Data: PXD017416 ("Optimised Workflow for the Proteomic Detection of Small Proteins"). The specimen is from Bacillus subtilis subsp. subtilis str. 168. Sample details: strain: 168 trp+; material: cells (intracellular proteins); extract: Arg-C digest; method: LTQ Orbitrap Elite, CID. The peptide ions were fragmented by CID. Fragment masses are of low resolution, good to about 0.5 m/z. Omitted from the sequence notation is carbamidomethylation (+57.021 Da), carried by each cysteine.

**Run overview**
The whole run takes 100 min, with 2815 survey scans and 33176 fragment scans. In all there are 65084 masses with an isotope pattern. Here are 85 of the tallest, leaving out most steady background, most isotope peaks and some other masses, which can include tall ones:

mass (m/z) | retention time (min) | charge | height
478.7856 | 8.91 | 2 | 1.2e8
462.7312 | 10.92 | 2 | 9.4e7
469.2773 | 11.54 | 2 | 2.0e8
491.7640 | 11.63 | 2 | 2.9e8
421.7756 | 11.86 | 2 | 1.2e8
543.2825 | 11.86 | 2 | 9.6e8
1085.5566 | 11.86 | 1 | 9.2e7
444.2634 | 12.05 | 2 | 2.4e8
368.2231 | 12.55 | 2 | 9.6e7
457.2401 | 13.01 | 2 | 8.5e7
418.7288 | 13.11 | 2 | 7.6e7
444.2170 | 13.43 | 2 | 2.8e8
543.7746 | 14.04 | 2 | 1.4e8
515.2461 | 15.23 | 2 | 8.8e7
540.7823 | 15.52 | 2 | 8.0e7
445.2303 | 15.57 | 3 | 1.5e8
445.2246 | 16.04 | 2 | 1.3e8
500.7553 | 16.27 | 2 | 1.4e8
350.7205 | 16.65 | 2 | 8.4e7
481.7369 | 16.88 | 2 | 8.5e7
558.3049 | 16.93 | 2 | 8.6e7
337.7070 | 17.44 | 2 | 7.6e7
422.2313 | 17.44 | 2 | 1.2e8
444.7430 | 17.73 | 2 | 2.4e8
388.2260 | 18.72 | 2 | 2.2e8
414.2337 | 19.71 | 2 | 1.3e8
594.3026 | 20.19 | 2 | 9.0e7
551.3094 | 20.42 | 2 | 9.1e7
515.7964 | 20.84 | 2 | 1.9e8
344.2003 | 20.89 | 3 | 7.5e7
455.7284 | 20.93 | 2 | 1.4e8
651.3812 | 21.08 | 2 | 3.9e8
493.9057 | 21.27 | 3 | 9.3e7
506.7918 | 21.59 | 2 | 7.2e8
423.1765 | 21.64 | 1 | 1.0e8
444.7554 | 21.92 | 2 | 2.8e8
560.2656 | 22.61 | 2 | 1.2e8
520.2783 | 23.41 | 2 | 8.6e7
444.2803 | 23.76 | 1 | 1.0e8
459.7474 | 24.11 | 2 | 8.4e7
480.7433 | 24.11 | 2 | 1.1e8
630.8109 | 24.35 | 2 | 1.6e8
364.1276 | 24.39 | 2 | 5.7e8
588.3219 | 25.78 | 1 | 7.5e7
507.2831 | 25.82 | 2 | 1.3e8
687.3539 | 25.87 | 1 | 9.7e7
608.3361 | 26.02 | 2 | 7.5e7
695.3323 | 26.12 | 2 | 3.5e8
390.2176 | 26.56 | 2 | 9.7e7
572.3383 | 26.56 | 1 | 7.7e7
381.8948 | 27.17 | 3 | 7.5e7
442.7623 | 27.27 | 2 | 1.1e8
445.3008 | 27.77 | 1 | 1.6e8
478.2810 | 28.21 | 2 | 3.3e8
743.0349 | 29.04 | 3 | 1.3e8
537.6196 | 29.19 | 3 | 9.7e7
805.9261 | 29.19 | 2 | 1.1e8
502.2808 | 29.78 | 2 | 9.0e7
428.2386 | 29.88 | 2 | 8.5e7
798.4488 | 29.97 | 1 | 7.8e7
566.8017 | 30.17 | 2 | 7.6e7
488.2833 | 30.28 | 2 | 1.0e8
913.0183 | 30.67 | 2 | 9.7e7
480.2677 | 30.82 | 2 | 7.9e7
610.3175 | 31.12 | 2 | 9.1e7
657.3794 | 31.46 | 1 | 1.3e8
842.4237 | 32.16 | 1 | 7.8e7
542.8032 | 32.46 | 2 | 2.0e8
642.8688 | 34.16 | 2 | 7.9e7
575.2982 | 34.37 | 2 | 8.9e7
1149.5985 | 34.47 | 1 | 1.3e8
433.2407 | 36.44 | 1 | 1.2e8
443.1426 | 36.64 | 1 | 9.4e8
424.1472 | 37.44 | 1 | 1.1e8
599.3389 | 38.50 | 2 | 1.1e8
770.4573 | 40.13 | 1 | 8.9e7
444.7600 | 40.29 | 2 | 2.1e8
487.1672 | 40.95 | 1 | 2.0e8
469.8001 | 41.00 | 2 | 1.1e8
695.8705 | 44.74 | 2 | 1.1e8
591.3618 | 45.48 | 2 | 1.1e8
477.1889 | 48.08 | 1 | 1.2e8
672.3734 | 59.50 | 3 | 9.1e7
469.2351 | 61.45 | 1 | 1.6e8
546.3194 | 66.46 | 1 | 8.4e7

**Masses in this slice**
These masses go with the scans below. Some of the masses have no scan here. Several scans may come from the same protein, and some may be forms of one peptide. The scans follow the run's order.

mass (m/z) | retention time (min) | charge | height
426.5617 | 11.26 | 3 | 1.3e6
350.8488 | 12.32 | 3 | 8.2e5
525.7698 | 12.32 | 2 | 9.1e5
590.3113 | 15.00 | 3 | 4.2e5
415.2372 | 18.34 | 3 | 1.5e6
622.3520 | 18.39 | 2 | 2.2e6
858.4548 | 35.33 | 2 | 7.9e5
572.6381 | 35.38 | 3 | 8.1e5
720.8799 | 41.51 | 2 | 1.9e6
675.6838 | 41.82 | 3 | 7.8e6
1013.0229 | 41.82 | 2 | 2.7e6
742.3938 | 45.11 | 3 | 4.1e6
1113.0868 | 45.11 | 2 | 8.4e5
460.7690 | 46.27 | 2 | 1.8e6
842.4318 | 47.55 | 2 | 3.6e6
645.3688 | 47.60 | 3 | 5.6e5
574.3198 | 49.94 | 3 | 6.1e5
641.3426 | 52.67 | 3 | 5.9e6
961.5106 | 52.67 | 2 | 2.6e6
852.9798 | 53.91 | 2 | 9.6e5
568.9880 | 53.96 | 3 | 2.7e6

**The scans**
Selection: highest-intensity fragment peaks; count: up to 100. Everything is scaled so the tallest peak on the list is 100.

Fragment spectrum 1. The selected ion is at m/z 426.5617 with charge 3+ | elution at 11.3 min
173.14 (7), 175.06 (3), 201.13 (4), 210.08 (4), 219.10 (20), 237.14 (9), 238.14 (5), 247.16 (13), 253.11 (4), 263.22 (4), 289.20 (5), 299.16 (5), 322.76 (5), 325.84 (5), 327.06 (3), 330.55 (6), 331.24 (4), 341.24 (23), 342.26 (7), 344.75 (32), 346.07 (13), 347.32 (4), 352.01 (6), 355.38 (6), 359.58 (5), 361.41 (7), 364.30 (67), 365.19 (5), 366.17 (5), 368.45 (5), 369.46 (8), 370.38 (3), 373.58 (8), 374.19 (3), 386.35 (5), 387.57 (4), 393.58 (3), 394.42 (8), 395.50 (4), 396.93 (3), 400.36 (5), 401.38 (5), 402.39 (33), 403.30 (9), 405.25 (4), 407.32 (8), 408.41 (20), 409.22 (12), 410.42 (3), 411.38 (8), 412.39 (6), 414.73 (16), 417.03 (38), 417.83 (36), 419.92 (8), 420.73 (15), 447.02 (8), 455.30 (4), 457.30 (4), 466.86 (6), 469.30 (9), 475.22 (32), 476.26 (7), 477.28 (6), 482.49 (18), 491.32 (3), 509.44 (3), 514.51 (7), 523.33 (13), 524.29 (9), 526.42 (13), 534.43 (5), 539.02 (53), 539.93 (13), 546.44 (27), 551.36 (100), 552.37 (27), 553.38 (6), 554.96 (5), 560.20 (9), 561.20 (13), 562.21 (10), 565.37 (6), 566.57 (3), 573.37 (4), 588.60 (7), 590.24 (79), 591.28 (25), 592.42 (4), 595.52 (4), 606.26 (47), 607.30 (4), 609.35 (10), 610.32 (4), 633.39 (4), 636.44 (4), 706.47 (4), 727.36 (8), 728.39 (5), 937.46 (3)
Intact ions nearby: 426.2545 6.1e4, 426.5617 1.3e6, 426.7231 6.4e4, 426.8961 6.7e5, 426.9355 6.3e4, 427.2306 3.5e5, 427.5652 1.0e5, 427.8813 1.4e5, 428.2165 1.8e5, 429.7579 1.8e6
Putative peptide: RAIPLHDENGR
Estimated confidence: 99%
From: Putative sensory transducer protein YfmS (yfmS, O06477)
Annotated peaks: 175.06 [y1], 341.24 [b3], 344.75 [b6^2+], 346.07 [y3], 364.30 [y6^2+], 402.39 [b7^2+], 469.30 [y8^2+], 475.22 [y4], 476.26 [y4 isotope], 551.36 [b5], 561.20 [y10^2+], 590.24 [y5], 591.28 [y5 isotope], 727.36 [y6], 728.39 [y6 isotope], 937.46 [y8]

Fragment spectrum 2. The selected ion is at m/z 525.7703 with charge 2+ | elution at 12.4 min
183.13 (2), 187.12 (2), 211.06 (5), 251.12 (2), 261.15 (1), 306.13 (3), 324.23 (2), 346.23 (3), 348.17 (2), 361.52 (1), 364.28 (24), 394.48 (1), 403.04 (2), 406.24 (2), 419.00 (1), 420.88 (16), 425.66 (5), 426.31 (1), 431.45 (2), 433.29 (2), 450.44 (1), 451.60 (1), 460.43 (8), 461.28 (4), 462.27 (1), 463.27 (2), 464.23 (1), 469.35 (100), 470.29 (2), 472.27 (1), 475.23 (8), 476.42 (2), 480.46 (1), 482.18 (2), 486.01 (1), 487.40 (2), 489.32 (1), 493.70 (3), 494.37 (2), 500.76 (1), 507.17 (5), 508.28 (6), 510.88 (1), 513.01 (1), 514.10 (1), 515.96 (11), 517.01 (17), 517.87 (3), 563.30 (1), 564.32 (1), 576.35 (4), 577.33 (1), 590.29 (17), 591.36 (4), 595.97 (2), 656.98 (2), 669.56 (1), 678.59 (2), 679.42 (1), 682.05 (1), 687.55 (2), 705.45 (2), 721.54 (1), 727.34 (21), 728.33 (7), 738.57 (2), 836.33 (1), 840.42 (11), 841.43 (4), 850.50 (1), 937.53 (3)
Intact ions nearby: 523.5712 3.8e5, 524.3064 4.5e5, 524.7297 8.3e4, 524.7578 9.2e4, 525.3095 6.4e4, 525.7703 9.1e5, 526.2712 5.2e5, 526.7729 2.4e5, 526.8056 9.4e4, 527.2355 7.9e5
Compared with scan 1, the neutral mass is about 227.14 Da lighter. The peaks in common include that scan's y3, y4, y5, y6, y6^2+, y8 and y8^2+.
Putative peptide: IPLHDENGR
Estimated confidence: 99%
From: Putative sensory transducer protein YfmS (yfmS, O06477)
Annotated peaks: 183.13 [a2], 211.06 [b2], 306.13 [b3-18], 346.23 [y3], 364.28 [y6^2+], 420.88 [y7^2+], 433.29 [a4], 460.43 [y8-18^2+], 461.28 [b4], 462.27 [b4 isotope], 469.35 [y8^2+], 475.23 [y4], 476.42 [y4 isotope], 517.01 [precursor-18^2+], 576.35 [b5], 577.33 [b5 isotope], 590.29 [y5], 591.36 [y5 isotope], 727.34 [y6], 728.33 [y6 isotope], 840.42 [y7], 841.43 [y7 isotope], 937.53 [y8]

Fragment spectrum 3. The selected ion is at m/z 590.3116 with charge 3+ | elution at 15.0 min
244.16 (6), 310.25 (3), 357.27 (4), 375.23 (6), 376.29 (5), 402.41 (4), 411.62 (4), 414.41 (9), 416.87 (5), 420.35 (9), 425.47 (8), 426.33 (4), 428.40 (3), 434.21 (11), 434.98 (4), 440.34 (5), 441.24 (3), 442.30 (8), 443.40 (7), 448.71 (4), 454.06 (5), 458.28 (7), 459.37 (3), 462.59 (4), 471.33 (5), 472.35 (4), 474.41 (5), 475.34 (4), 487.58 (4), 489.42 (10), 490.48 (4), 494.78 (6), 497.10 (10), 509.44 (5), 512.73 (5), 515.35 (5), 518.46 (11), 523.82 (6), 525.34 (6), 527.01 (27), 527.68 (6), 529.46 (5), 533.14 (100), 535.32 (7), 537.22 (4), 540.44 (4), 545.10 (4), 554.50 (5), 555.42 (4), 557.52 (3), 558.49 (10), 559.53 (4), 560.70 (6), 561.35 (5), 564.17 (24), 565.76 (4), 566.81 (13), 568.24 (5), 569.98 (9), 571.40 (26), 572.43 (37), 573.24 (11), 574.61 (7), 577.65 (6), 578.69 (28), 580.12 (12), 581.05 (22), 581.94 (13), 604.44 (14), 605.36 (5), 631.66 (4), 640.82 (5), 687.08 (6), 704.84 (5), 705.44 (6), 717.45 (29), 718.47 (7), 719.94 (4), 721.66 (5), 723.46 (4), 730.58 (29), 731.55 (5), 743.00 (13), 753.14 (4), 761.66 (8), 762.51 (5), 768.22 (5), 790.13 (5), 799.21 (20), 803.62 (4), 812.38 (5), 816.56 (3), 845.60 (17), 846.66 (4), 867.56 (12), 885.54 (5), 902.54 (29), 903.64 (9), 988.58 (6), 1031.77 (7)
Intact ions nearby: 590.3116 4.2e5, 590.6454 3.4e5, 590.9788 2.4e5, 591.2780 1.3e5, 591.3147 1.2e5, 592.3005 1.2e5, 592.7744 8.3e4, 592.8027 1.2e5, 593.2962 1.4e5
Putative peptide: ATHSKENVGQIDQITK
Estimated confidence: 99%
From: Putative sensory transducer protein YfmS (yfmS, O06477)
Annotated peaks: 310.25 [b3], 425.47 [b8-18^2+], 434.21 [b8^2+], 489.42 [y4], 490.48 [y4 isotope], 525.34 [b5], 527.01 [b10^2+], 533.14 [y14^3+], 558.49 [y10^2+], 566.81 [y15^3+], 604.44 [y5], 605.36 [y5 isotope], 717.45 [y6], 718.47 [y6 isotope], 730.58 [y13^2+], 761.66 [b14^2+], 799.21 [y14^2+], 845.60 [y7], 846.66 [y7 isotope], 867.56 [b8], 902.54 [y8], 903.64 [y8 isotope]

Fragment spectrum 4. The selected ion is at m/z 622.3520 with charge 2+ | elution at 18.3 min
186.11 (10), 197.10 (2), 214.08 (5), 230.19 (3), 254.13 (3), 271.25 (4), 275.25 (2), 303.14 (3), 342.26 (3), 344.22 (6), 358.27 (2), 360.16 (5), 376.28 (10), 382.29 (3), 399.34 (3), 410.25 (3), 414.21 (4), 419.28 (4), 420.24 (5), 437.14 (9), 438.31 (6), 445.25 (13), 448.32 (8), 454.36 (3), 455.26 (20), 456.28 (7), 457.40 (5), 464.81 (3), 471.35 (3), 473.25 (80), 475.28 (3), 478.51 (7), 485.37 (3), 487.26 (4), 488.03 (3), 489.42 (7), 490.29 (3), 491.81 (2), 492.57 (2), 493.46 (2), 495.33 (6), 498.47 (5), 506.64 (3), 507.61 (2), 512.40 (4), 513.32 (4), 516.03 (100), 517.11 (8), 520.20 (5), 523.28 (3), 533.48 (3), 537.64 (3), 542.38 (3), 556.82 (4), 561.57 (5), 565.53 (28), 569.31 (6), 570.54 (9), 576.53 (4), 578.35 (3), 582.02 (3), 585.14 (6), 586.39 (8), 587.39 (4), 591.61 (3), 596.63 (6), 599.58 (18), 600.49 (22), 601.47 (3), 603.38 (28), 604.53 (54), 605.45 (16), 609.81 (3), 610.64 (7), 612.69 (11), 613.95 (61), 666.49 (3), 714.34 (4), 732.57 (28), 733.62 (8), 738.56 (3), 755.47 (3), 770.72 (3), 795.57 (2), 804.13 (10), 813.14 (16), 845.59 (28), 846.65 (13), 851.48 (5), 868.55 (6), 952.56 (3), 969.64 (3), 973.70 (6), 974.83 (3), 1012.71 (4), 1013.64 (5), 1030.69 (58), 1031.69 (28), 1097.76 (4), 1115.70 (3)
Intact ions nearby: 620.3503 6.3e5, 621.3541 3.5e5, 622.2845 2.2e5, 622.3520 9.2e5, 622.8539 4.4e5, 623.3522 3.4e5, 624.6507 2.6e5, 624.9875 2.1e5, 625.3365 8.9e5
Putative peptide: NVGQIDQITKK
Estimated confidence: 99%
From: Putative sensory transducer protein YfmS (yfmS, O06477)
Annotated peaks: 186.11 [a2], 197.10 [b2-17], 214.08 [b2], 254.13 [b3-17], 271.25 [b3], 275.25 [y2], 376.28 [y3], 382.29 [b4-17], 399.34 [b4], 471.35 [y4-18], 489.42 [y4], 490.29 [y4 isotope], 495.33 [b5-17], 512.40 [b5], 516.03 [y9^2+], 565.53 [y10^2+], 599.58 [y5-18 or a6], 600.49 [y5-17], 601.47 [y5-17 isotope], 732.57 [y6], 733.62 [y6 isotope], 755.47 [b7], 845.59 [y7], 846.65 [y7 isotope], 851.48 [b8-17], 868.55 [b8], 952.56 [b9-17], 969.64 [b9], 973.70 [y8], 974.83 [y8 isotope], 1012.71 [y9-18], 1013.64 [y9-17], 1030.69 [y9], 1031.69 [y9 isotope], 1097.76 [b10]

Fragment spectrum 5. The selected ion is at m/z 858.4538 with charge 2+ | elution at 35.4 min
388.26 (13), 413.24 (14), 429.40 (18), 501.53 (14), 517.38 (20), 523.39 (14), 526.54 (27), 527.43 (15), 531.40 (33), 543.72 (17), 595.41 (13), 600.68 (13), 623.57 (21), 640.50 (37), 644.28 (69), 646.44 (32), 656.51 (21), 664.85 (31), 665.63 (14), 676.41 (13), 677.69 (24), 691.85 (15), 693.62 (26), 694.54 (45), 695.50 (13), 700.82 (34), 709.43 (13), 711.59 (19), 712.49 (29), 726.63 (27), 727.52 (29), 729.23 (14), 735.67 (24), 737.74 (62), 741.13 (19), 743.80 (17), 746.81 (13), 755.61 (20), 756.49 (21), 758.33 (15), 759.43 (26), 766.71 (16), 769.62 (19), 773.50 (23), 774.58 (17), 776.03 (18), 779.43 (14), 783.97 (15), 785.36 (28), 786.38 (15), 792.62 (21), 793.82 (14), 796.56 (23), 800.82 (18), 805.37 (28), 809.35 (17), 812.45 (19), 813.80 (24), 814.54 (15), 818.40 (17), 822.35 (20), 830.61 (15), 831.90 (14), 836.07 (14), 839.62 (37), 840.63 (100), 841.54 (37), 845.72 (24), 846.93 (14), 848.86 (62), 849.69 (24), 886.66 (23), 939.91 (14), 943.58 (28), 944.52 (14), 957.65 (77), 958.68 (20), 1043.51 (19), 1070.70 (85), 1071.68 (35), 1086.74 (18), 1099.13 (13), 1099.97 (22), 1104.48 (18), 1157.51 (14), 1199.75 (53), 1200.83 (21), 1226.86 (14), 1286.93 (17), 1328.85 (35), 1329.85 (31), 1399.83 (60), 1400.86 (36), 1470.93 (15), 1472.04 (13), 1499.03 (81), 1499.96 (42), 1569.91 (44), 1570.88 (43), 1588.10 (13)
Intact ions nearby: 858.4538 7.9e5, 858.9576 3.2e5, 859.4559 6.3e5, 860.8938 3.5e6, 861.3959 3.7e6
Putative peptide: LENMRELAIEEAVAK
Estimated confidence: 99%
From: Uncharacterized protein YpbS (ypbS, P54160)
Annotated peaks: 388.26 [y4], 517.38 [y5], 646.44 [y6], 737.74 [y13^2+], 756.49 [b6-17], 759.43 [y7], 773.50 [b6], 830.61 [y8], 886.66 [b7], 943.58 [y9], 944.52 [y9 isotope], 957.65 [b8], 958.68 [b8 isotope], 1070.70 [b9], 1071.68 [b9 isotope], 1199.75 [b10], 1200.83 [b10 isotope], 1328.85 [b11], 1329.85 [b11 isotope], 1399.83 [b12], 1400.86 [b12 isotope], 1470.93 [a13], 1499.03 [b13], 1499.96 [b13 isotope], 1569.91 [b14], 1570.88 [b14 isotope]

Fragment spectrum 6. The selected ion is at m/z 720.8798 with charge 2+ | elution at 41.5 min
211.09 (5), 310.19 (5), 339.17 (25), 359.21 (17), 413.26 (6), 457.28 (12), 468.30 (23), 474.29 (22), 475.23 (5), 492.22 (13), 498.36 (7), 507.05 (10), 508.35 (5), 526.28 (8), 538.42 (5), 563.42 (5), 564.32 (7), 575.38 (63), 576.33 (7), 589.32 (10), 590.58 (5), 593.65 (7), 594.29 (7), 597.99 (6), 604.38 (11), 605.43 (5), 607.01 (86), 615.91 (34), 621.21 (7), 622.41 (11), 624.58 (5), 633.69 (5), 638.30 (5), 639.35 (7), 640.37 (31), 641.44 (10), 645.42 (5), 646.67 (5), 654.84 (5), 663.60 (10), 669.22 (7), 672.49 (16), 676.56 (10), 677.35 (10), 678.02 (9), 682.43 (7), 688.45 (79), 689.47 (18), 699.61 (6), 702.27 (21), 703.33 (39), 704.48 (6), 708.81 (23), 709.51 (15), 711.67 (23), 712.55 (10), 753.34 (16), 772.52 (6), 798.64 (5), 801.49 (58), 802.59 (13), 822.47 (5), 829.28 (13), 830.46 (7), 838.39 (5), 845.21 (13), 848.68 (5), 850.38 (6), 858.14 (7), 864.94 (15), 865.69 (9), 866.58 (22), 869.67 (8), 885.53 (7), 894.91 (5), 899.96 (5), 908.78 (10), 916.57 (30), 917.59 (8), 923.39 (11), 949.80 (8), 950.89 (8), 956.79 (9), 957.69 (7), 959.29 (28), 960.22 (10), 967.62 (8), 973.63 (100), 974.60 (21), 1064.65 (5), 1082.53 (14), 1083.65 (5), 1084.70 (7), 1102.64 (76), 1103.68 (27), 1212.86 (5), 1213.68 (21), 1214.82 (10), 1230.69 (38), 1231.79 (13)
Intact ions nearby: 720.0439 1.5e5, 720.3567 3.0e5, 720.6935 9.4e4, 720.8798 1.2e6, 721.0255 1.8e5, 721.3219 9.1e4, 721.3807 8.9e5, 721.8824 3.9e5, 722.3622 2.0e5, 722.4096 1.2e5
Putative peptide: PLQEGDIITDAIR
Estimated confidence: 90%
From: Putative sensory transducer protein YfmS (yfmS, O06477)
Annotated peaks: 211.09 [b2], 339.17 [b3], 359.21 [y3], 457.28 [y4-17], 468.30 [b4], 474.29 [y4], 475.23 [y4 isotope], 508.35 [b5-17], 575.38 [y5], 576.33 [y5 isotope], 607.01 [y11-18^2+], 615.91 [y11^2+], 622.41 [b6-18], 640.37 [b6], 641.44 [b6 isotope], 672.49 [y12^2+], 688.45 [y6], 689.47 [y6 isotope], 753.34 [b7], 801.49 [y7], 802.59 [y7 isotope], 866.58 [b8], 916.57 [y8], 917.59 [y8 isotope], 967.62 [b9], 973.63 [y9], 974.60 [y9 isotope], 1064.65 [b10-18], 1082.53 [b10], 1083.65 [b10 isotope], 1084.70 [y10-18], 1102.64 [y10], 1103.68 [y10 isotope], 1213.68 [y11-17], 1214.82 [y11-17 isotope], 1230.69 [y11], 1231.79 [y11 isotope]

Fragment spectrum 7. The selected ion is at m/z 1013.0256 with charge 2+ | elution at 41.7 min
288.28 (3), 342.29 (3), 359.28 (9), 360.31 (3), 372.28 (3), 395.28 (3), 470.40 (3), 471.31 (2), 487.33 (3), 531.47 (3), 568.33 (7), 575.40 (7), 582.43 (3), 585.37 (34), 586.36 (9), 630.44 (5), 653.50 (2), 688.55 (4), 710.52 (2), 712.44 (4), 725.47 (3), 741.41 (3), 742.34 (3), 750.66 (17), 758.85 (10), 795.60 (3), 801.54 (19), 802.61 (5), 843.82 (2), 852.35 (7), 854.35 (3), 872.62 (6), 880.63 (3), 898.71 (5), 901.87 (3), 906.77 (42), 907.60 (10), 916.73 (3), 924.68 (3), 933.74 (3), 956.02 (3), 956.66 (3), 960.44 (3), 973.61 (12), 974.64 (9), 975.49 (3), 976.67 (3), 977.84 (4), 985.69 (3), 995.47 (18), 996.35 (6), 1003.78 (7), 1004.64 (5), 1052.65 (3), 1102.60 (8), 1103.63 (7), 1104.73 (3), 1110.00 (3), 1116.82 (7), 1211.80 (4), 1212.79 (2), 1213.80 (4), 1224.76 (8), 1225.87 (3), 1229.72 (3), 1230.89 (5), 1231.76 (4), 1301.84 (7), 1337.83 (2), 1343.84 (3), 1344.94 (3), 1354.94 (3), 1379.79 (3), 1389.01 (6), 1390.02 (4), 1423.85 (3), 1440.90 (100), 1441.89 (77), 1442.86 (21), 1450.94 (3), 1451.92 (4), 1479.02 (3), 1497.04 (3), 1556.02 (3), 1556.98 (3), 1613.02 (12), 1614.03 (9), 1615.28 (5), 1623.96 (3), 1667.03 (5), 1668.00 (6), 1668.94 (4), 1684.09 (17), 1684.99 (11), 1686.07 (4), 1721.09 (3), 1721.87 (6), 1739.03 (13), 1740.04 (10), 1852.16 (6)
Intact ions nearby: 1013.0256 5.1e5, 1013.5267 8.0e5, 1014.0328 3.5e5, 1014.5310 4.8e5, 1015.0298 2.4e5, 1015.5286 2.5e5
Relative to scan 6, the neutral mass is about 584.29 Da heavier. Recurring here: scan 6's y3, y5, y6, y7, y8, y9 and y10. Moved by the same mass: that scan's b2 to 795.60 (b8 here), b4 to 1052.65 (b10 here), b6 to 1224.76 (b12 here), b7 to 1337.83 (b13 here), b8 to 1450.94 (b14 here).
Putative peptide: NVKAGDPLQEGDIITDAIR
Estimated confidence: 99%
From: Putative sensory transducer protein YfmS (yfmS, O06477)
Annotated peaks: 288.28 [y2], 359.28 [y3], 360.31 [y3 isotope], 395.28 [b4-18], 470.40 [b5], 487.33 [y9^2+], 568.33 [b6-17], 575.40 [y5], 585.37 [b6], 586.36 [b6 isotope], 688.55 [y6], 795.60 [b8], 801.54 [y7], 802.61 [y7 isotope], 906.77 [y17^2+], 916.73 [y8], 973.61 [y9], 974.64 [y9 isotope], 1052.65 [b10], 1102.60 [y10], 1103.63 [y10 isotope], 1224.76 [b12], 1225.87 [b12 isotope], 1337.83 [b13], 1343.84 [y12], 1344.94 [y12 isotope], 1423.85 [y13-17], 1440.90 [y13], 1441.89 [y13 isotope], 1450.94 [b14], 1613.02 [y15], 1614.03 [y15 isotope], 1684.09 [y16], 1684.99 [y16 isotope]

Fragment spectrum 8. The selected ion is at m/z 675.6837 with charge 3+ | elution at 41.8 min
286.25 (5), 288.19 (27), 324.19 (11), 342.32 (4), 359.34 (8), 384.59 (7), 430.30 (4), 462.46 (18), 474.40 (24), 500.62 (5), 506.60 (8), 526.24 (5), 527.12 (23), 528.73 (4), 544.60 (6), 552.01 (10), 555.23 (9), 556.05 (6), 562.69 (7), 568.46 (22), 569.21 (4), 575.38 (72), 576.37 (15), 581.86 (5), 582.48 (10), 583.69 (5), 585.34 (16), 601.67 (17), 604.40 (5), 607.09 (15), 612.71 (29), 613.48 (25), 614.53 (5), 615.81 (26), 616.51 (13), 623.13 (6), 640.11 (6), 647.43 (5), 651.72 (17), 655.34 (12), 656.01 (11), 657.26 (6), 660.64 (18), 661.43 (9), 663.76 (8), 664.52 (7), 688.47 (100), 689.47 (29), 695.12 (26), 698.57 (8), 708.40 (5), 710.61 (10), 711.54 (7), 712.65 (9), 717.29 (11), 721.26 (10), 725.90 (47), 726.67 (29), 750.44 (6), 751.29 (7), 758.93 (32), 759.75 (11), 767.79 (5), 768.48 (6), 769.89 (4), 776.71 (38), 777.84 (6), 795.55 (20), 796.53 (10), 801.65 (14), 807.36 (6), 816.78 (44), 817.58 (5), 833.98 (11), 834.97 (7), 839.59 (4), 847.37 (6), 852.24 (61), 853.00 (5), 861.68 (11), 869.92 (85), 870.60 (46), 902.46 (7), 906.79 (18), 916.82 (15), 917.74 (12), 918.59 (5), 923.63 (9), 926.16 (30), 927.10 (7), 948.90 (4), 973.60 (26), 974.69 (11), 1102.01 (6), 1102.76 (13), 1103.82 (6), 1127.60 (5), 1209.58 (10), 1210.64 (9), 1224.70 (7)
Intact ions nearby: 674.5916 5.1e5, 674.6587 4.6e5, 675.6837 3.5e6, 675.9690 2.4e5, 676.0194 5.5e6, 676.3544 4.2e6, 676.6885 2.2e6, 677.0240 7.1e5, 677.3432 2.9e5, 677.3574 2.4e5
Same neutral mass as scan 7, at another charge and at about the same time. The peaks in common include scan 7's b12, y3, y5, y6, y7, y9, y10 and y17^2+.
Putative peptide: NVKAGDPLQEGDIITDAIR
Estimated confidence: 90%
From: Putative sensory transducer protein YfmS (yfmS, O06477)
Annotated peaks: 288.19 [y2 or y5^2+], 324.19 [b3-18], 359.34 [y3], 462.46 [b9^2+], 474.40 [y4], 527.12 [b10^2+], 552.01 [y10^2+], 555.23 [b11^2+], 575.38 [y5], 576.37 [y5 isotope], 585.34 [b6], 612.71 [b12^2+], 615.81 [y11^2+], 688.47 [y6], 689.47 [y6 isotope], 721.26 [y13^2+], 725.90 [b14^2+], 776.71 [b15^2+], 795.55 [b8], 796.53 [b8 isotope], 801.65 [y7], 869.92 [b17^2+], 906.79 [y17^2+], 923.63 [b9], 926.16 [b18^2+], 973.60 [y9], 974.69 [y9 isotope], 1102.76 [y10], 1103.82 [y10 isotope], 1224.70 [b12]

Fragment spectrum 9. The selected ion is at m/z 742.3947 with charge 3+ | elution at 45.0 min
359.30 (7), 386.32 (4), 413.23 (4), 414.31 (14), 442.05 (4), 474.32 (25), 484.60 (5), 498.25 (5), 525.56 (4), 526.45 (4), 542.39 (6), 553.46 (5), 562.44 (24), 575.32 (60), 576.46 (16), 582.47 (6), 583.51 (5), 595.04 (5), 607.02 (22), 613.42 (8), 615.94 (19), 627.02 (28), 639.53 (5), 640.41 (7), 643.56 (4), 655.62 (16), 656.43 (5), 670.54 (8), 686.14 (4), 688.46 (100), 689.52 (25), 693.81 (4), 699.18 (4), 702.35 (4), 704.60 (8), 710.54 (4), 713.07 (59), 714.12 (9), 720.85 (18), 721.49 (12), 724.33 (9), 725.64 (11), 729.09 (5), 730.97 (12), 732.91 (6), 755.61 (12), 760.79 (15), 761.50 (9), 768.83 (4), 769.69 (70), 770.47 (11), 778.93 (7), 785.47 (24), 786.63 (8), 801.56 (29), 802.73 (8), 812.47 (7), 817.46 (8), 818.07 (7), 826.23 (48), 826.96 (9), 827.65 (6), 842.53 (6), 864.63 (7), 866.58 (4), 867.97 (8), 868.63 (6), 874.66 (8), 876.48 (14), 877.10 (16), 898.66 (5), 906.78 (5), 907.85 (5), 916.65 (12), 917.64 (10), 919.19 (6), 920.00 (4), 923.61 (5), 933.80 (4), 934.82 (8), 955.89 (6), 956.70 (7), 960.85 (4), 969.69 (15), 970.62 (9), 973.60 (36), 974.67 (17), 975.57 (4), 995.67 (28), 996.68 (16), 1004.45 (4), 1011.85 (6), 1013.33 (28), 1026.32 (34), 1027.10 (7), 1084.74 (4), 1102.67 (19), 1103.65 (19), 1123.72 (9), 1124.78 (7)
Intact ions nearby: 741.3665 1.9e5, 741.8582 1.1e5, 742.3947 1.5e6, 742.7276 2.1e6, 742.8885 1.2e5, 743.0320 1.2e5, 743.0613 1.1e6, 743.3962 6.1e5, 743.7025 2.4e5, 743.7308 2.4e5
Relative to scan 7, this peptide measures about 200.13 Da heavier. Shared peaks include scan 7's y3, y5, y6, y7, y8, y9 and y10. Moved by the same mass: scan 7's b6 to 785.47 (b8 here), b8 to 995.67 (b10 here).
Putative peptide: SLNVKAGDPLQEGDIITDAIR
Estimated confidence: 99%
From: Putative sensory transducer protein YfmS (yfmS, O06477)
Annotated peaks: 359.30 [y3], 414.31 [b4], 474.32 [y4], 542.39 [b5], 562.44 [b11^2+], 575.32 [y5], 576.46 [y5 isotope], 613.42 [b6], 615.94 [y11^2+], 627.02 [b12^2+], 655.62 [b13^2+], 688.46 [y6], 689.52 [y6 isotope], 713.07 [b14^2+], 720.85 [y13^2+], 769.69 [b15^2+], 785.47 [b8], 786.63 [b8 isotope], 801.56 [y7], 802.73 [y7 isotope], 826.23 [b16^2+], 842.53 [y16^2+], 876.48 [b17^2+], 916.65 [y8], 969.69 [b19^2+], 973.60 [y9], 974.67 [y9 isotope], 995.67 [b10], 996.68 [b10 isotope], 1013.33 [y19^2+], 1026.32 [b20^2+], 1102.67 [y10], 1123.72 [b11], 1124.78 [b11 isotope]

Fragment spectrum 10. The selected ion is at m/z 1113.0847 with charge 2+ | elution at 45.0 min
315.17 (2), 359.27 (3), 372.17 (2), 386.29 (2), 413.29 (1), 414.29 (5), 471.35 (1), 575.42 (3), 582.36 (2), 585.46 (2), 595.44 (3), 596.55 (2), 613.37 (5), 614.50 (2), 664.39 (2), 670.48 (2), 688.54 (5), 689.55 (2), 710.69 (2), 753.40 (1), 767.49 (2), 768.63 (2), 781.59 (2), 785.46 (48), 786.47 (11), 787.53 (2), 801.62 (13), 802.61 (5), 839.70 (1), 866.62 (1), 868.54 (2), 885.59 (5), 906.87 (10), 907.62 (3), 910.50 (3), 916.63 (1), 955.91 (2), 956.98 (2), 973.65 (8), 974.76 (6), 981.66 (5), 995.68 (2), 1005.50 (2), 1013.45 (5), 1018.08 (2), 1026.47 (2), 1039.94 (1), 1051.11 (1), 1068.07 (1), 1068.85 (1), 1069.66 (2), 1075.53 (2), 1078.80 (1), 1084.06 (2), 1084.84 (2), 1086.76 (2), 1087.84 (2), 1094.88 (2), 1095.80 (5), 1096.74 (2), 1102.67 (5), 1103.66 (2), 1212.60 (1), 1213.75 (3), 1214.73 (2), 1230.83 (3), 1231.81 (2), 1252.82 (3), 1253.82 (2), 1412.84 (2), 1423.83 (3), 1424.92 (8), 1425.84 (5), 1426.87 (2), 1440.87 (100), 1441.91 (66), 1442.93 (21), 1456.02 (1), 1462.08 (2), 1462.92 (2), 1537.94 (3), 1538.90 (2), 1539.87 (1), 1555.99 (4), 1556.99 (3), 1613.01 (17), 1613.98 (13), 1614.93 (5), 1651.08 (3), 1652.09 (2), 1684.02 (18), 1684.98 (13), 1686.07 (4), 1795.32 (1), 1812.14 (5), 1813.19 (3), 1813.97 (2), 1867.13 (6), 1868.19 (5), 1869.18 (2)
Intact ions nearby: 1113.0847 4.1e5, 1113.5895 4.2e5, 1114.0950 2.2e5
Same neutral mass as scan 9, at another charge and at about the same time. Recurring here: that scan's b6, b8, y3, y5, y6, y7, y9 and y10.
Putative peptide: SLNVKAGDPLQEGDIITDAIR
Estimated confidence: 99%
From: Putative sensory transducer protein YfmS (yfmS, O06477)
Annotated peaks: 359.27 [y3], 414.29 [b4], 575.42 [y5], 595.44 [b6-18], 613.37 [b6], 614.50 [b6 isotope], 688.54 [y6], 689.55 [y6 isotope], 767.49 [b8-18], 785.46 [b8], 786.47 [b8 isotope], 801.62 [y7], 802.61 [y7 isotope], 906.87 [y17^2+], 973.65 [y9], 974.76 [y9 isotope], 1084.84 [y10-18], 1095.80 [a11], 1102.67 [y10], 1103.66 [y10 isotope], 1213.75 [y11-17], 1214.73 [y11-17 isotope], 1230.83 [y11], 1231.81 [y11 isotope], 1252.82 [b12], 1253.82 [b12 isotope], 1423.83 [y13-17], 1424.92 [b14], 1425.84 [b14 isotope], 1440.87 [y13], 1441.91 [y13 isotope], 1555.99 [y14], 1556.99 [y14 isotope], 1613.01 [y15], 1613.98 [y15 isotope], 1651.08 [b16], 1652.09 [b16 isotope], 1684.02 [y16], 1684.98 [y16 isotope], 1812.14 [y17], 1813.19 [y17 isotope], 1867.13 [b18], 1868.19 [b18 isotope]

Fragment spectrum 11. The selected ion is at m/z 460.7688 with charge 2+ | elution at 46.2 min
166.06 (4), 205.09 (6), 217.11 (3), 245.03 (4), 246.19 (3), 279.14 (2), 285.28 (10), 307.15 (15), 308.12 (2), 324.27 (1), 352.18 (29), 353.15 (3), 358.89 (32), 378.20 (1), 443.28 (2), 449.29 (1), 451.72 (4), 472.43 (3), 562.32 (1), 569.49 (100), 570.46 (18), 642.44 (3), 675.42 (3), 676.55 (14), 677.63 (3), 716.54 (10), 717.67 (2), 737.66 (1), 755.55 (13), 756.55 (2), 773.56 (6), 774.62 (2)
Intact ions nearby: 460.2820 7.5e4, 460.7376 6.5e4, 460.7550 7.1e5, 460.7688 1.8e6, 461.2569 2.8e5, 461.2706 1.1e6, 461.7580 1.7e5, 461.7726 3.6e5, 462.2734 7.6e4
Putative peptide: FGFPLIAR
Estimated confidence: 99%
From: Putative sensory transducer protein YfmS (yfmS, O06477)
Annotated peaks: 205.09 [b2], 285.28 [y5^2+], 324.27 [a3], 352.18 [b3], 353.15 [b3 isotope], 358.89 [y6^2+], 449.29 [b4], 451.72 [precursor-18^2+], 472.43 [y4], 562.32 [b5], 569.49 [y5], 570.46 [y5 isotope], 675.42 [b6], 716.54 [y6], 717.67 [y6 isotope], 755.55 [y7-18], 773.56 [y7], 774.62 [y7 isotope]

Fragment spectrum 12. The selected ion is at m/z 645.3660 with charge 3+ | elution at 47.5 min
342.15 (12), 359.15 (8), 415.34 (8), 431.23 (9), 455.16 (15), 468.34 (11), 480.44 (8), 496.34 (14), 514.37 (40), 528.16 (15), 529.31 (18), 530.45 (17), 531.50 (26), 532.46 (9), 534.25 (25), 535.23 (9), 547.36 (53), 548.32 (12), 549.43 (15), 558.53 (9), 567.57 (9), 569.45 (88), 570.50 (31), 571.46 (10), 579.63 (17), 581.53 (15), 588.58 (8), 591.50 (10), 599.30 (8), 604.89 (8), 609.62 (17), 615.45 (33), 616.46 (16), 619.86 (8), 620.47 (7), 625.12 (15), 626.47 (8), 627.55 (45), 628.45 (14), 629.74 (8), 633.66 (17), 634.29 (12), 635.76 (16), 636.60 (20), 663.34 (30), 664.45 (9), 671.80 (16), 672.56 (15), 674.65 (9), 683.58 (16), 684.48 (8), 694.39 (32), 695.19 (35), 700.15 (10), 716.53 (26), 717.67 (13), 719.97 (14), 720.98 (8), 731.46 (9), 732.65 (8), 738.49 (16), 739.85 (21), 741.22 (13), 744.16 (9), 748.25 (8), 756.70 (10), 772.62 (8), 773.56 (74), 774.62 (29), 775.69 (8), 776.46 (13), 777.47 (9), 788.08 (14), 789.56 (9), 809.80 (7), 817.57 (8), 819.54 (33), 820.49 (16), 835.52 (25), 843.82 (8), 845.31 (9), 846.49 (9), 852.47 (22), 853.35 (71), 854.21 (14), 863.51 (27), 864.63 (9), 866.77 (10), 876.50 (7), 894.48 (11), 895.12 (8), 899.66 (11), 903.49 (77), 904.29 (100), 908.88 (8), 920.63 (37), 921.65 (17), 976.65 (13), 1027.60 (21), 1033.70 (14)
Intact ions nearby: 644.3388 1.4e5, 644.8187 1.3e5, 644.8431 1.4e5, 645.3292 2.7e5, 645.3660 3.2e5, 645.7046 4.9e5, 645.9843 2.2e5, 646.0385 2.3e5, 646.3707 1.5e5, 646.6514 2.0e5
Against scan 11, the neutral mass is about 1013.55 Da heavier. Recurring here: scan 11's y5, y6 and y7.
Putative peptide: KTSMVPKELFGFPLIAR
Estimated confidence: 99%
From: Putative sensory transducer protein YfmS (yfmS, O06477)
Annotated peaks: 431.23 [b4-17 or y11^3+], 529.31 [b5-18], 547.36 [b5], 548.32 [b5 isotope], 569.45 [y5], 570.50 [y5 isotope], 581.53 [b10^2+], 626.47 [b6-18], 683.58 [b12^2+], 694.39 [y12^2+], 716.53 [y6], 717.67 [y6 isotope], 744.16 [y13^2+], 773.56 [y7], 774.62 [y7 isotope], 809.80 [y14^2+], 845.31 [b15^2+], 853.35 [y15^2+], 903.49 [y16^2+], 920.63 [y8], 921.65 [y8 isotope], 1033.70 [y9]

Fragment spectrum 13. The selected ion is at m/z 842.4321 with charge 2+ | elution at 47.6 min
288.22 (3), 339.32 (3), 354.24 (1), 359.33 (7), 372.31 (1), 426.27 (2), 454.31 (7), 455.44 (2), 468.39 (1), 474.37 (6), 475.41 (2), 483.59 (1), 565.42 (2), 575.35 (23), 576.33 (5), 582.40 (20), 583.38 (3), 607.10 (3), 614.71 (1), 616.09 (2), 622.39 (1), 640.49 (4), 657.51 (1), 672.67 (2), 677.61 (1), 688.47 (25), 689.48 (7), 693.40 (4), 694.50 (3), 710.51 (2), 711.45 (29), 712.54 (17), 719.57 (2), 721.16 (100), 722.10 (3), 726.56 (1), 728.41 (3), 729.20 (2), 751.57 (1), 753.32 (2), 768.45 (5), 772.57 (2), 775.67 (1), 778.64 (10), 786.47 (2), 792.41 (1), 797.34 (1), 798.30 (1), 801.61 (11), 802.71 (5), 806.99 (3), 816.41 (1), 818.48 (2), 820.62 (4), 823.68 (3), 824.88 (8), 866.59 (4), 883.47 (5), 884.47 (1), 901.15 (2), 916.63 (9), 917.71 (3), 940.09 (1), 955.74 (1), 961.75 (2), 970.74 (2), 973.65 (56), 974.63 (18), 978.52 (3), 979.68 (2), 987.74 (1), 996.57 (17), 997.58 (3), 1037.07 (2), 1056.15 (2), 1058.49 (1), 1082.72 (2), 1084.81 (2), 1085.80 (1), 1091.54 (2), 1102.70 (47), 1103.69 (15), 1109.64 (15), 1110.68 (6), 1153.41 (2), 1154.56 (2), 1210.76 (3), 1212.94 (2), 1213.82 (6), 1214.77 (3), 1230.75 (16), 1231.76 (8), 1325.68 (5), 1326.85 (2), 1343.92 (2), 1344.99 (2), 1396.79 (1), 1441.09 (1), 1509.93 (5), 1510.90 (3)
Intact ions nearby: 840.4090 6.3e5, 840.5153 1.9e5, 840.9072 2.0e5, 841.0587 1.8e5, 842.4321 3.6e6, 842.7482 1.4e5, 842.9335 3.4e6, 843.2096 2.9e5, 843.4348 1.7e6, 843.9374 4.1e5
Against scan 6, the neutral mass is about 243.10 Da heavier. Shared peaks include that scan's y5, y6, y7, y8, y9, y10, y11 and y12^2+. Moved by the same mass: scan 6's b2 to 454.31 (b5 here), b3 to 582.40 (b6 here), b4 to 711.45 (b7 here), b6 to 883.47 (b9 here), b7 to 996.57 (b10 here).
Putative peptide: AGDPLQEGDIITDAIR
Estimated confidence: 99%
From: Putative sensory transducer protein YfmS (yfmS, O06477)
Annotated peaks: 288.22 [y2], 359.33 [y3], 454.31 [b5], 455.44 [b5 isotope], 474.37 [y4], 475.41 [y4 isotope], 575.35 [y5], 576.33 [y5 isotope], 582.40 [b6], 583.38 [b6 isotope], 672.67 [y12^2+], 688.47 [y6], 689.48 [y6 isotope], 693.40 [b7-18], 711.45 [b7], 712.54 [b7 isotope], 721.16 [y13^2+], 768.45 [b8], 778.64 [y14^2+], 801.61 [y7], 802.71 [y7 isotope], 806.99 [y15^2+], 866.59 [b9-17], 883.47 [b9], 884.47 [b9 isotope], 916.63 [y8], 917.71 [y8 isotope], 973.65 [y9], 974.63 [y9 isotope], 978.52 [b10-18], 996.57 [b10], 997.58 [b10 isotope], 1102.70 [y10], 1103.69 [y10 isotope], 1109.64 [b11], 1110.68 [b11 isotope], 1210.76 [b12], 1230.75 [y11], 1231.76 [y11 isotope], 1325.68 [b13], 1509.93 [b15], 1510.90 [b15 isotope]

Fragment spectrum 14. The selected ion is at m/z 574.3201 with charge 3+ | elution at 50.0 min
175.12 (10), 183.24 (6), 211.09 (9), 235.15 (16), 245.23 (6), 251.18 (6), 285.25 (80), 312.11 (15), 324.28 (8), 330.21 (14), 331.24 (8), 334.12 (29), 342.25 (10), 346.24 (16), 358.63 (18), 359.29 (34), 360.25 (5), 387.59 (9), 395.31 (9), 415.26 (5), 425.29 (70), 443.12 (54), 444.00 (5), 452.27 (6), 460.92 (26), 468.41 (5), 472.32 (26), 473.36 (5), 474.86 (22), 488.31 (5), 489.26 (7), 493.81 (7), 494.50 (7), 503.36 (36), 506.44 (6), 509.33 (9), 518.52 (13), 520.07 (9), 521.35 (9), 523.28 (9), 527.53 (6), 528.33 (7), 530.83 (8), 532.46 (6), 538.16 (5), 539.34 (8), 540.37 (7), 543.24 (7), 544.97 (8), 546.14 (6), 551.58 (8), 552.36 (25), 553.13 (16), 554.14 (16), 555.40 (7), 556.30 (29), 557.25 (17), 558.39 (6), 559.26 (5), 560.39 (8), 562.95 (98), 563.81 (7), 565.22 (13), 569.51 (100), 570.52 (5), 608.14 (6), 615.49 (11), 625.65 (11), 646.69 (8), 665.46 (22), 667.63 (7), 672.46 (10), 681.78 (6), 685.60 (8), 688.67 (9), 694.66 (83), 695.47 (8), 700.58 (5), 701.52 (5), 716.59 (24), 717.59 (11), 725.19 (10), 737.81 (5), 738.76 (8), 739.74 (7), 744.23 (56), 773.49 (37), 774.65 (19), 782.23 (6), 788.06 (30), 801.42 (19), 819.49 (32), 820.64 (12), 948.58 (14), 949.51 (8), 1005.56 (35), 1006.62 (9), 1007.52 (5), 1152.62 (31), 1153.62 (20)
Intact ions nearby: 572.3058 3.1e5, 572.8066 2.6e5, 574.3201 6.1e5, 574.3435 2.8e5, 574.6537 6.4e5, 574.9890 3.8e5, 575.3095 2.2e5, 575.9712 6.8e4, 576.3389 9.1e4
Compared with scan 12, this peptide measures about 213.14 Da lighter. The peaks in common include scan 12's y5, y6, y7, y12^2+ and y13^2+. Shifted by that mass, divided by the ion's charge: scan 12's b5 to 334.12 (b3 here), b10^2+ to 474.86 (b8^2+ here).
Putative peptide: SM(ox)VPKELFGFPLIAR
Estimated confidence: 99%
From: Putative sensory transducer protein YfmS (yfmS, O06477)
Annotated peaks: 175.12 [y1], 235.15 [b2], 285.25 [y5^2+], 334.12 [b3], 342.25 [y3-17], 359.29 [y3], 360.25 [y3 isotope], 387.59 [y7^2+], 460.92 [y8^2+], 472.32 [y4], 473.36 [y4 isotope], 474.86 [b8^2+], 503.36 [b9^2+], 552.36 [y5-17], 569.51 [y5], 570.52 [y5 isotope], 625.65 [b11^2+], 685.60 [y12-18^2+], 694.66 [y12^2+], 716.59 [y6], 717.59 [y6 isotope], 744.23 [y13^2+], 773.49 [y7], 774.65 [y7 isotope], 801.42 [b7], 948.58 [b8], 949.51 [b8 isotope], 1005.56 [b9], 1006.62 [b9 isotope], 1152.62 [b10], 1153.62 [b10 isotope]

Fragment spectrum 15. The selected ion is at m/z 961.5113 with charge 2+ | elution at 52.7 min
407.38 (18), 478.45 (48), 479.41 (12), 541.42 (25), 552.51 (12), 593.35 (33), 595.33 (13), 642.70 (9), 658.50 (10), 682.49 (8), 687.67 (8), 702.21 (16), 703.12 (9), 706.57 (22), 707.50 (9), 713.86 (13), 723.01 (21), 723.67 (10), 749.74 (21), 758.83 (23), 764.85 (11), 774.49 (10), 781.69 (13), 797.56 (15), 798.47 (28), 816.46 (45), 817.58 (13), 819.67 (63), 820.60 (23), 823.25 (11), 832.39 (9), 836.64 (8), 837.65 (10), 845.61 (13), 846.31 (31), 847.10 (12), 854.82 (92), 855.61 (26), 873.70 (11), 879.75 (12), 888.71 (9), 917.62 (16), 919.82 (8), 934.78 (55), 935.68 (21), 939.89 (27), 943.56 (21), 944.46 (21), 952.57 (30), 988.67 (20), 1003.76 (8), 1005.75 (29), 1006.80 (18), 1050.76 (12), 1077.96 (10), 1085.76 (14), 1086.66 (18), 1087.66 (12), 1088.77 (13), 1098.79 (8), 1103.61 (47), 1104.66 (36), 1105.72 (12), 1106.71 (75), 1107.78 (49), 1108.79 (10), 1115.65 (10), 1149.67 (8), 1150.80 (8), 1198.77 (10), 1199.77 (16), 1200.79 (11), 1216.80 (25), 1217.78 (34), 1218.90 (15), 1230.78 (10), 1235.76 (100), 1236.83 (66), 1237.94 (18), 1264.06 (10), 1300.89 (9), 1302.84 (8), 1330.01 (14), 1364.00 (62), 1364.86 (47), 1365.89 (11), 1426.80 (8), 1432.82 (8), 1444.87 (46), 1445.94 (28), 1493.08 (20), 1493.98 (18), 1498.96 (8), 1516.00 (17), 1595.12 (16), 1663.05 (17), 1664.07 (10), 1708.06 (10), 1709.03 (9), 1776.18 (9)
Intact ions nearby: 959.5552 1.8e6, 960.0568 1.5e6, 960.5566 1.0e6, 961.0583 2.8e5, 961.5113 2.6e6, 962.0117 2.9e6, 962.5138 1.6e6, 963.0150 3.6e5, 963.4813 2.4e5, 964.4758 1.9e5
Putative peptide: TINTEKETADILDAFIK
Estimated confidence: 99%
From: Putative sensory transducer protein YfmS (yfmS, O06477)
Annotated peaks: 407.38 [y3], 478.45 [y4], 479.41 [y4 isotope], 541.42 [b5-18], 593.35 [y5], 682.49 [y12^2+], 687.67 [b6], 706.57 [y6], 707.50 [y6 isotope], 797.56 [y14^2+], 798.47 [b7-18], 816.46 [b7], 817.58 [b7 isotope], 819.67 [y7], 820.60 [y7 isotope], 854.82 [y15^2+], 917.62 [b8], 934.78 [y8], 935.68 [y8 isotope], 952.57 [precursor-18^2+], 988.67 [b9], 1005.75 [y9], 1006.80 [y9 isotope], 1086.66 [b10-17], 1087.66 [b10-17 isotope], 1088.77 [y10-18], 1103.61 [b10], 1104.66 [b10 isotope], 1106.71 [y10], 1107.78 [y10 isotope], 1198.77 [b11-18], 1199.77 [b11-17], 1200.79 [b11-17 isotope], 1216.80 [b11], 1235.76 [y11], 1236.83 [y11 isotope], 1364.00 [y12], 1364.86 [y12 isotope], 1426.80 [b13-18], 1444.87 [b13], 1445.94 [b13 isotope], 1493.08 [y13], 1493.98 [y13 isotope], 1498.96 [b14-17], 1516.00 [b14], 1663.05 [b15], 1664.07 [b15 isotope], 1708.06 [y15], 1709.03 [y15 isotope], 1776.18 [b16]

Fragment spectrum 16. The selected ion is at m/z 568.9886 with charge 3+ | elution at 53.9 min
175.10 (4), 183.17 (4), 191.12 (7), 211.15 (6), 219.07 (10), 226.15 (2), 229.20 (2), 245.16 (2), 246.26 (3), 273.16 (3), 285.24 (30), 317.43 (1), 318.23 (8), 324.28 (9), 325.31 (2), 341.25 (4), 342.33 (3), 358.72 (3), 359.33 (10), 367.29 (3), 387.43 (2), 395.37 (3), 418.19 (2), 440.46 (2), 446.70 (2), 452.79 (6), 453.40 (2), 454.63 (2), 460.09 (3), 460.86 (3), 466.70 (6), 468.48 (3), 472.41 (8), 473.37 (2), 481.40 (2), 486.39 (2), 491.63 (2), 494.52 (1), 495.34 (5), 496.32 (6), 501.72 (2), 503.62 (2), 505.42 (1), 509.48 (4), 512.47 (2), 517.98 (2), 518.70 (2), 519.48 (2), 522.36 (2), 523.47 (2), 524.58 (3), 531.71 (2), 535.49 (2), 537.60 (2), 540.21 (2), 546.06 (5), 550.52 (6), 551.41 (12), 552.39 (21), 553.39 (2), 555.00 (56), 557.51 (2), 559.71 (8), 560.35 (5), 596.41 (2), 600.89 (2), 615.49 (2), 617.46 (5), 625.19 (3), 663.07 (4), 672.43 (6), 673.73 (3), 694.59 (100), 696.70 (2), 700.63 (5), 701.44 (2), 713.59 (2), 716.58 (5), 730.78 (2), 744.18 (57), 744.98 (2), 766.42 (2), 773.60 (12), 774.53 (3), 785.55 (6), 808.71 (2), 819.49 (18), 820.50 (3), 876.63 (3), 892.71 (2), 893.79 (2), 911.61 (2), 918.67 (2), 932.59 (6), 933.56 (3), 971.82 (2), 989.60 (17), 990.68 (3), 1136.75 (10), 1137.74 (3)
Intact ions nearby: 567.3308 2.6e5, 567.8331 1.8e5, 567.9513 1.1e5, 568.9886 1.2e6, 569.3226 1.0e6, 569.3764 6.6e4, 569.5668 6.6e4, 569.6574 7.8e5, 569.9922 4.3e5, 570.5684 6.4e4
Against scan 14, the neutral mass is about 15.99 Da lighter. Shared peaks include scan 14's y1, y3, y4, y5^2+, y6, y7, y12^2+ and y13^2+. Moved by the same mass: that scan's b2 to 219.07, b3 to 318.23, b7 to 785.55, b8 to 932.59, b9 to 989.60.
Putative peptide: SMVPKELFGFPLIAR
Estimated confidence: 99%
From: Putative sensory transducer protein YfmS (yfmS, O06477)
Annotated peaks: 175.10 [y1], 191.12 [a2], 219.07 [b2], 246.26 [y2], 285.24 [y5^2+], 318.23 [b3], 359.33 [y3], 472.41 [y4], 473.37 [y4 isotope], 495.34 [b9^2+], 551.41 [y5-18], 552.39 [y5-17], 553.39 [y5-17 isotope], 617.46 [b11^2+], 672.43 [b6], 694.59 [y12^2+], 716.58 [y6], 744.18 [y13^2+], 773.60 [y7], 774.53 [y7 isotope], 785.55 [b7], 932.59 [b8], 933.56 [b8 isotope], 989.60 [b9], 990.68 [b9 isotope], 1136.75 [b10], 1137.74 [b10 isotope]

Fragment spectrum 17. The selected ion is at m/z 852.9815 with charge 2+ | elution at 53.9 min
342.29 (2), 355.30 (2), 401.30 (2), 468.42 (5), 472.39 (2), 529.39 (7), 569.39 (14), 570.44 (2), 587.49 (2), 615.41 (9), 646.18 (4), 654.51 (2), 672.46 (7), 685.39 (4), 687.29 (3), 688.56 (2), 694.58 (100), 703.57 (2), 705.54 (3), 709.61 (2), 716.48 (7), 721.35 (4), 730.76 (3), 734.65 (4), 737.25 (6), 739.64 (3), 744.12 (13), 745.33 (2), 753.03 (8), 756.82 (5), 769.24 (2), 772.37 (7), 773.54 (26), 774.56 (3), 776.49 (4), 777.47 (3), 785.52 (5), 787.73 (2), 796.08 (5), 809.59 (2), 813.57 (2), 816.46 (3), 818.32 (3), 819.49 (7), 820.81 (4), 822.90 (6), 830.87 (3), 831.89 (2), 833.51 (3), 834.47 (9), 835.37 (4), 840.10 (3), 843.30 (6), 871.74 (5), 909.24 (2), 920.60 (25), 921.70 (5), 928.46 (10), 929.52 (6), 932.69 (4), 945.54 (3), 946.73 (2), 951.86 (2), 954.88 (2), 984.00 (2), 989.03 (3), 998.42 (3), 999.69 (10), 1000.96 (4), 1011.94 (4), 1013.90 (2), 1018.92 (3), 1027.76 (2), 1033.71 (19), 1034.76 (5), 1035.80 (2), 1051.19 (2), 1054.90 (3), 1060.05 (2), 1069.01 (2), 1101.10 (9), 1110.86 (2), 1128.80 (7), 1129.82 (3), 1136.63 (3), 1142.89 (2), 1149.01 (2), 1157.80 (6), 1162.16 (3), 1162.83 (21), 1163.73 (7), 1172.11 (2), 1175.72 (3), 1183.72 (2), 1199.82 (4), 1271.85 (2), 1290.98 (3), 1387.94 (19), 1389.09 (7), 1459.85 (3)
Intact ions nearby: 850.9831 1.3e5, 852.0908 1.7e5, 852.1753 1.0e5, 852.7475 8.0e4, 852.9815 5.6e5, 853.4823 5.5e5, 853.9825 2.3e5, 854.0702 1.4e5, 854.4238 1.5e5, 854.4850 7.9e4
Same neutral mass as scan 16, in a different charge state and at about the same time. Recurring here: scan 16's b7, b8, b10, y4, y6, y7, y12^2+ and y13^2+.
Putative peptide: SMVPKELFGFPLIAR
Estimated confidence: 99%
From: Putative sensory transducer protein YfmS (yfmS, O06477)
Annotated peaks: 342.29 [y3-17], 472.39 [y4], 569.39 [y5], 570.44 [y5 isotope], 672.46 [b6], 694.58 [y12^2+], 716.48 [y6], 744.12 [y13^2+], 773.54 [y7], 774.56 [y7 isotope], 785.52 [b7], 920.60 [y8], 921.70 [y8 isotope], 932.69 [b8], 1033.71 [y9], 1034.76 [y9 isotope], 1136.63 [b10], 1162.83 [y10], 1163.73 [y10 isotope], 1387.94 [y12], 1389.09 [y12 isotope], 1459.85 [b13]

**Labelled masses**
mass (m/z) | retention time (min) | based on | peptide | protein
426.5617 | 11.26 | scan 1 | RAIPLHDENGR | yfmS
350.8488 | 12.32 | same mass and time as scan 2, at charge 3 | IPLHDENGR | yfmS
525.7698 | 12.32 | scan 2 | IPLHDENGR | yfmS
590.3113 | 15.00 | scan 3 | ATHSKENVGQIDQITK | yfmS
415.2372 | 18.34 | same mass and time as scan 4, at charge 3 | NVGQIDQITKK | yfmS
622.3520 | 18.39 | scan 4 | NVGQIDQITKK | yfmS
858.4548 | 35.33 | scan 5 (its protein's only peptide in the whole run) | LENMRELAIEEAVAK | ypbS (rests on one peptide)
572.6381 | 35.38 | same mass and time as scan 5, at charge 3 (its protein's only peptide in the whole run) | LENMRELAIEEAVAK | ypbS (rests on one peptide)
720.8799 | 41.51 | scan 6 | PLQEGDIITDAIR | yfmS
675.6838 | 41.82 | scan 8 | NVKAGDPLQEGDIITDAIR | yfmS
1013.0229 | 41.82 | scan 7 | NVKAGDPLQEGDIITDAIR | yfmS
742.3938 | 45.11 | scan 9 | SLNVKAGDPLQEGDIITDAIR | yfmS
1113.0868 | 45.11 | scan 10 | SLNVKAGDPLQEGDIITDAIR | yfmS
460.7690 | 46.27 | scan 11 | FGFPLIAR | yfmS
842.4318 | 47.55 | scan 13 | AGDPLQEGDIITDAIR | yfmS
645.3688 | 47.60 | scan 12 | KTSMVPKELFGFPLIAR | yfmS
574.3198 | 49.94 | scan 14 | SM(ox)VPKELFGFPLIAR | yfmS
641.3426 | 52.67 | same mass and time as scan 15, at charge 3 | TINTEKETADILDAFIK | yfmS
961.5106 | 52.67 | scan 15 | TINTEKETADILDAFIK | yfmS
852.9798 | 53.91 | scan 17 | SMVPKELFGFPLIAR | yfmS
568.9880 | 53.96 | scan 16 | SMVPKELFGFPLIAR | yfmS

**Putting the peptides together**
- Scans 1, 2, 3, 4, 6, 7, 8, 9, 10, 11, 12, 13, 14, 15, 16 and 17: 12 peptides of Putative sensory transducer protein YfmS (yfmS, O06477). These scans cover residues 4-20, 53-73, 78-104 and 216-232 of its 286 residues.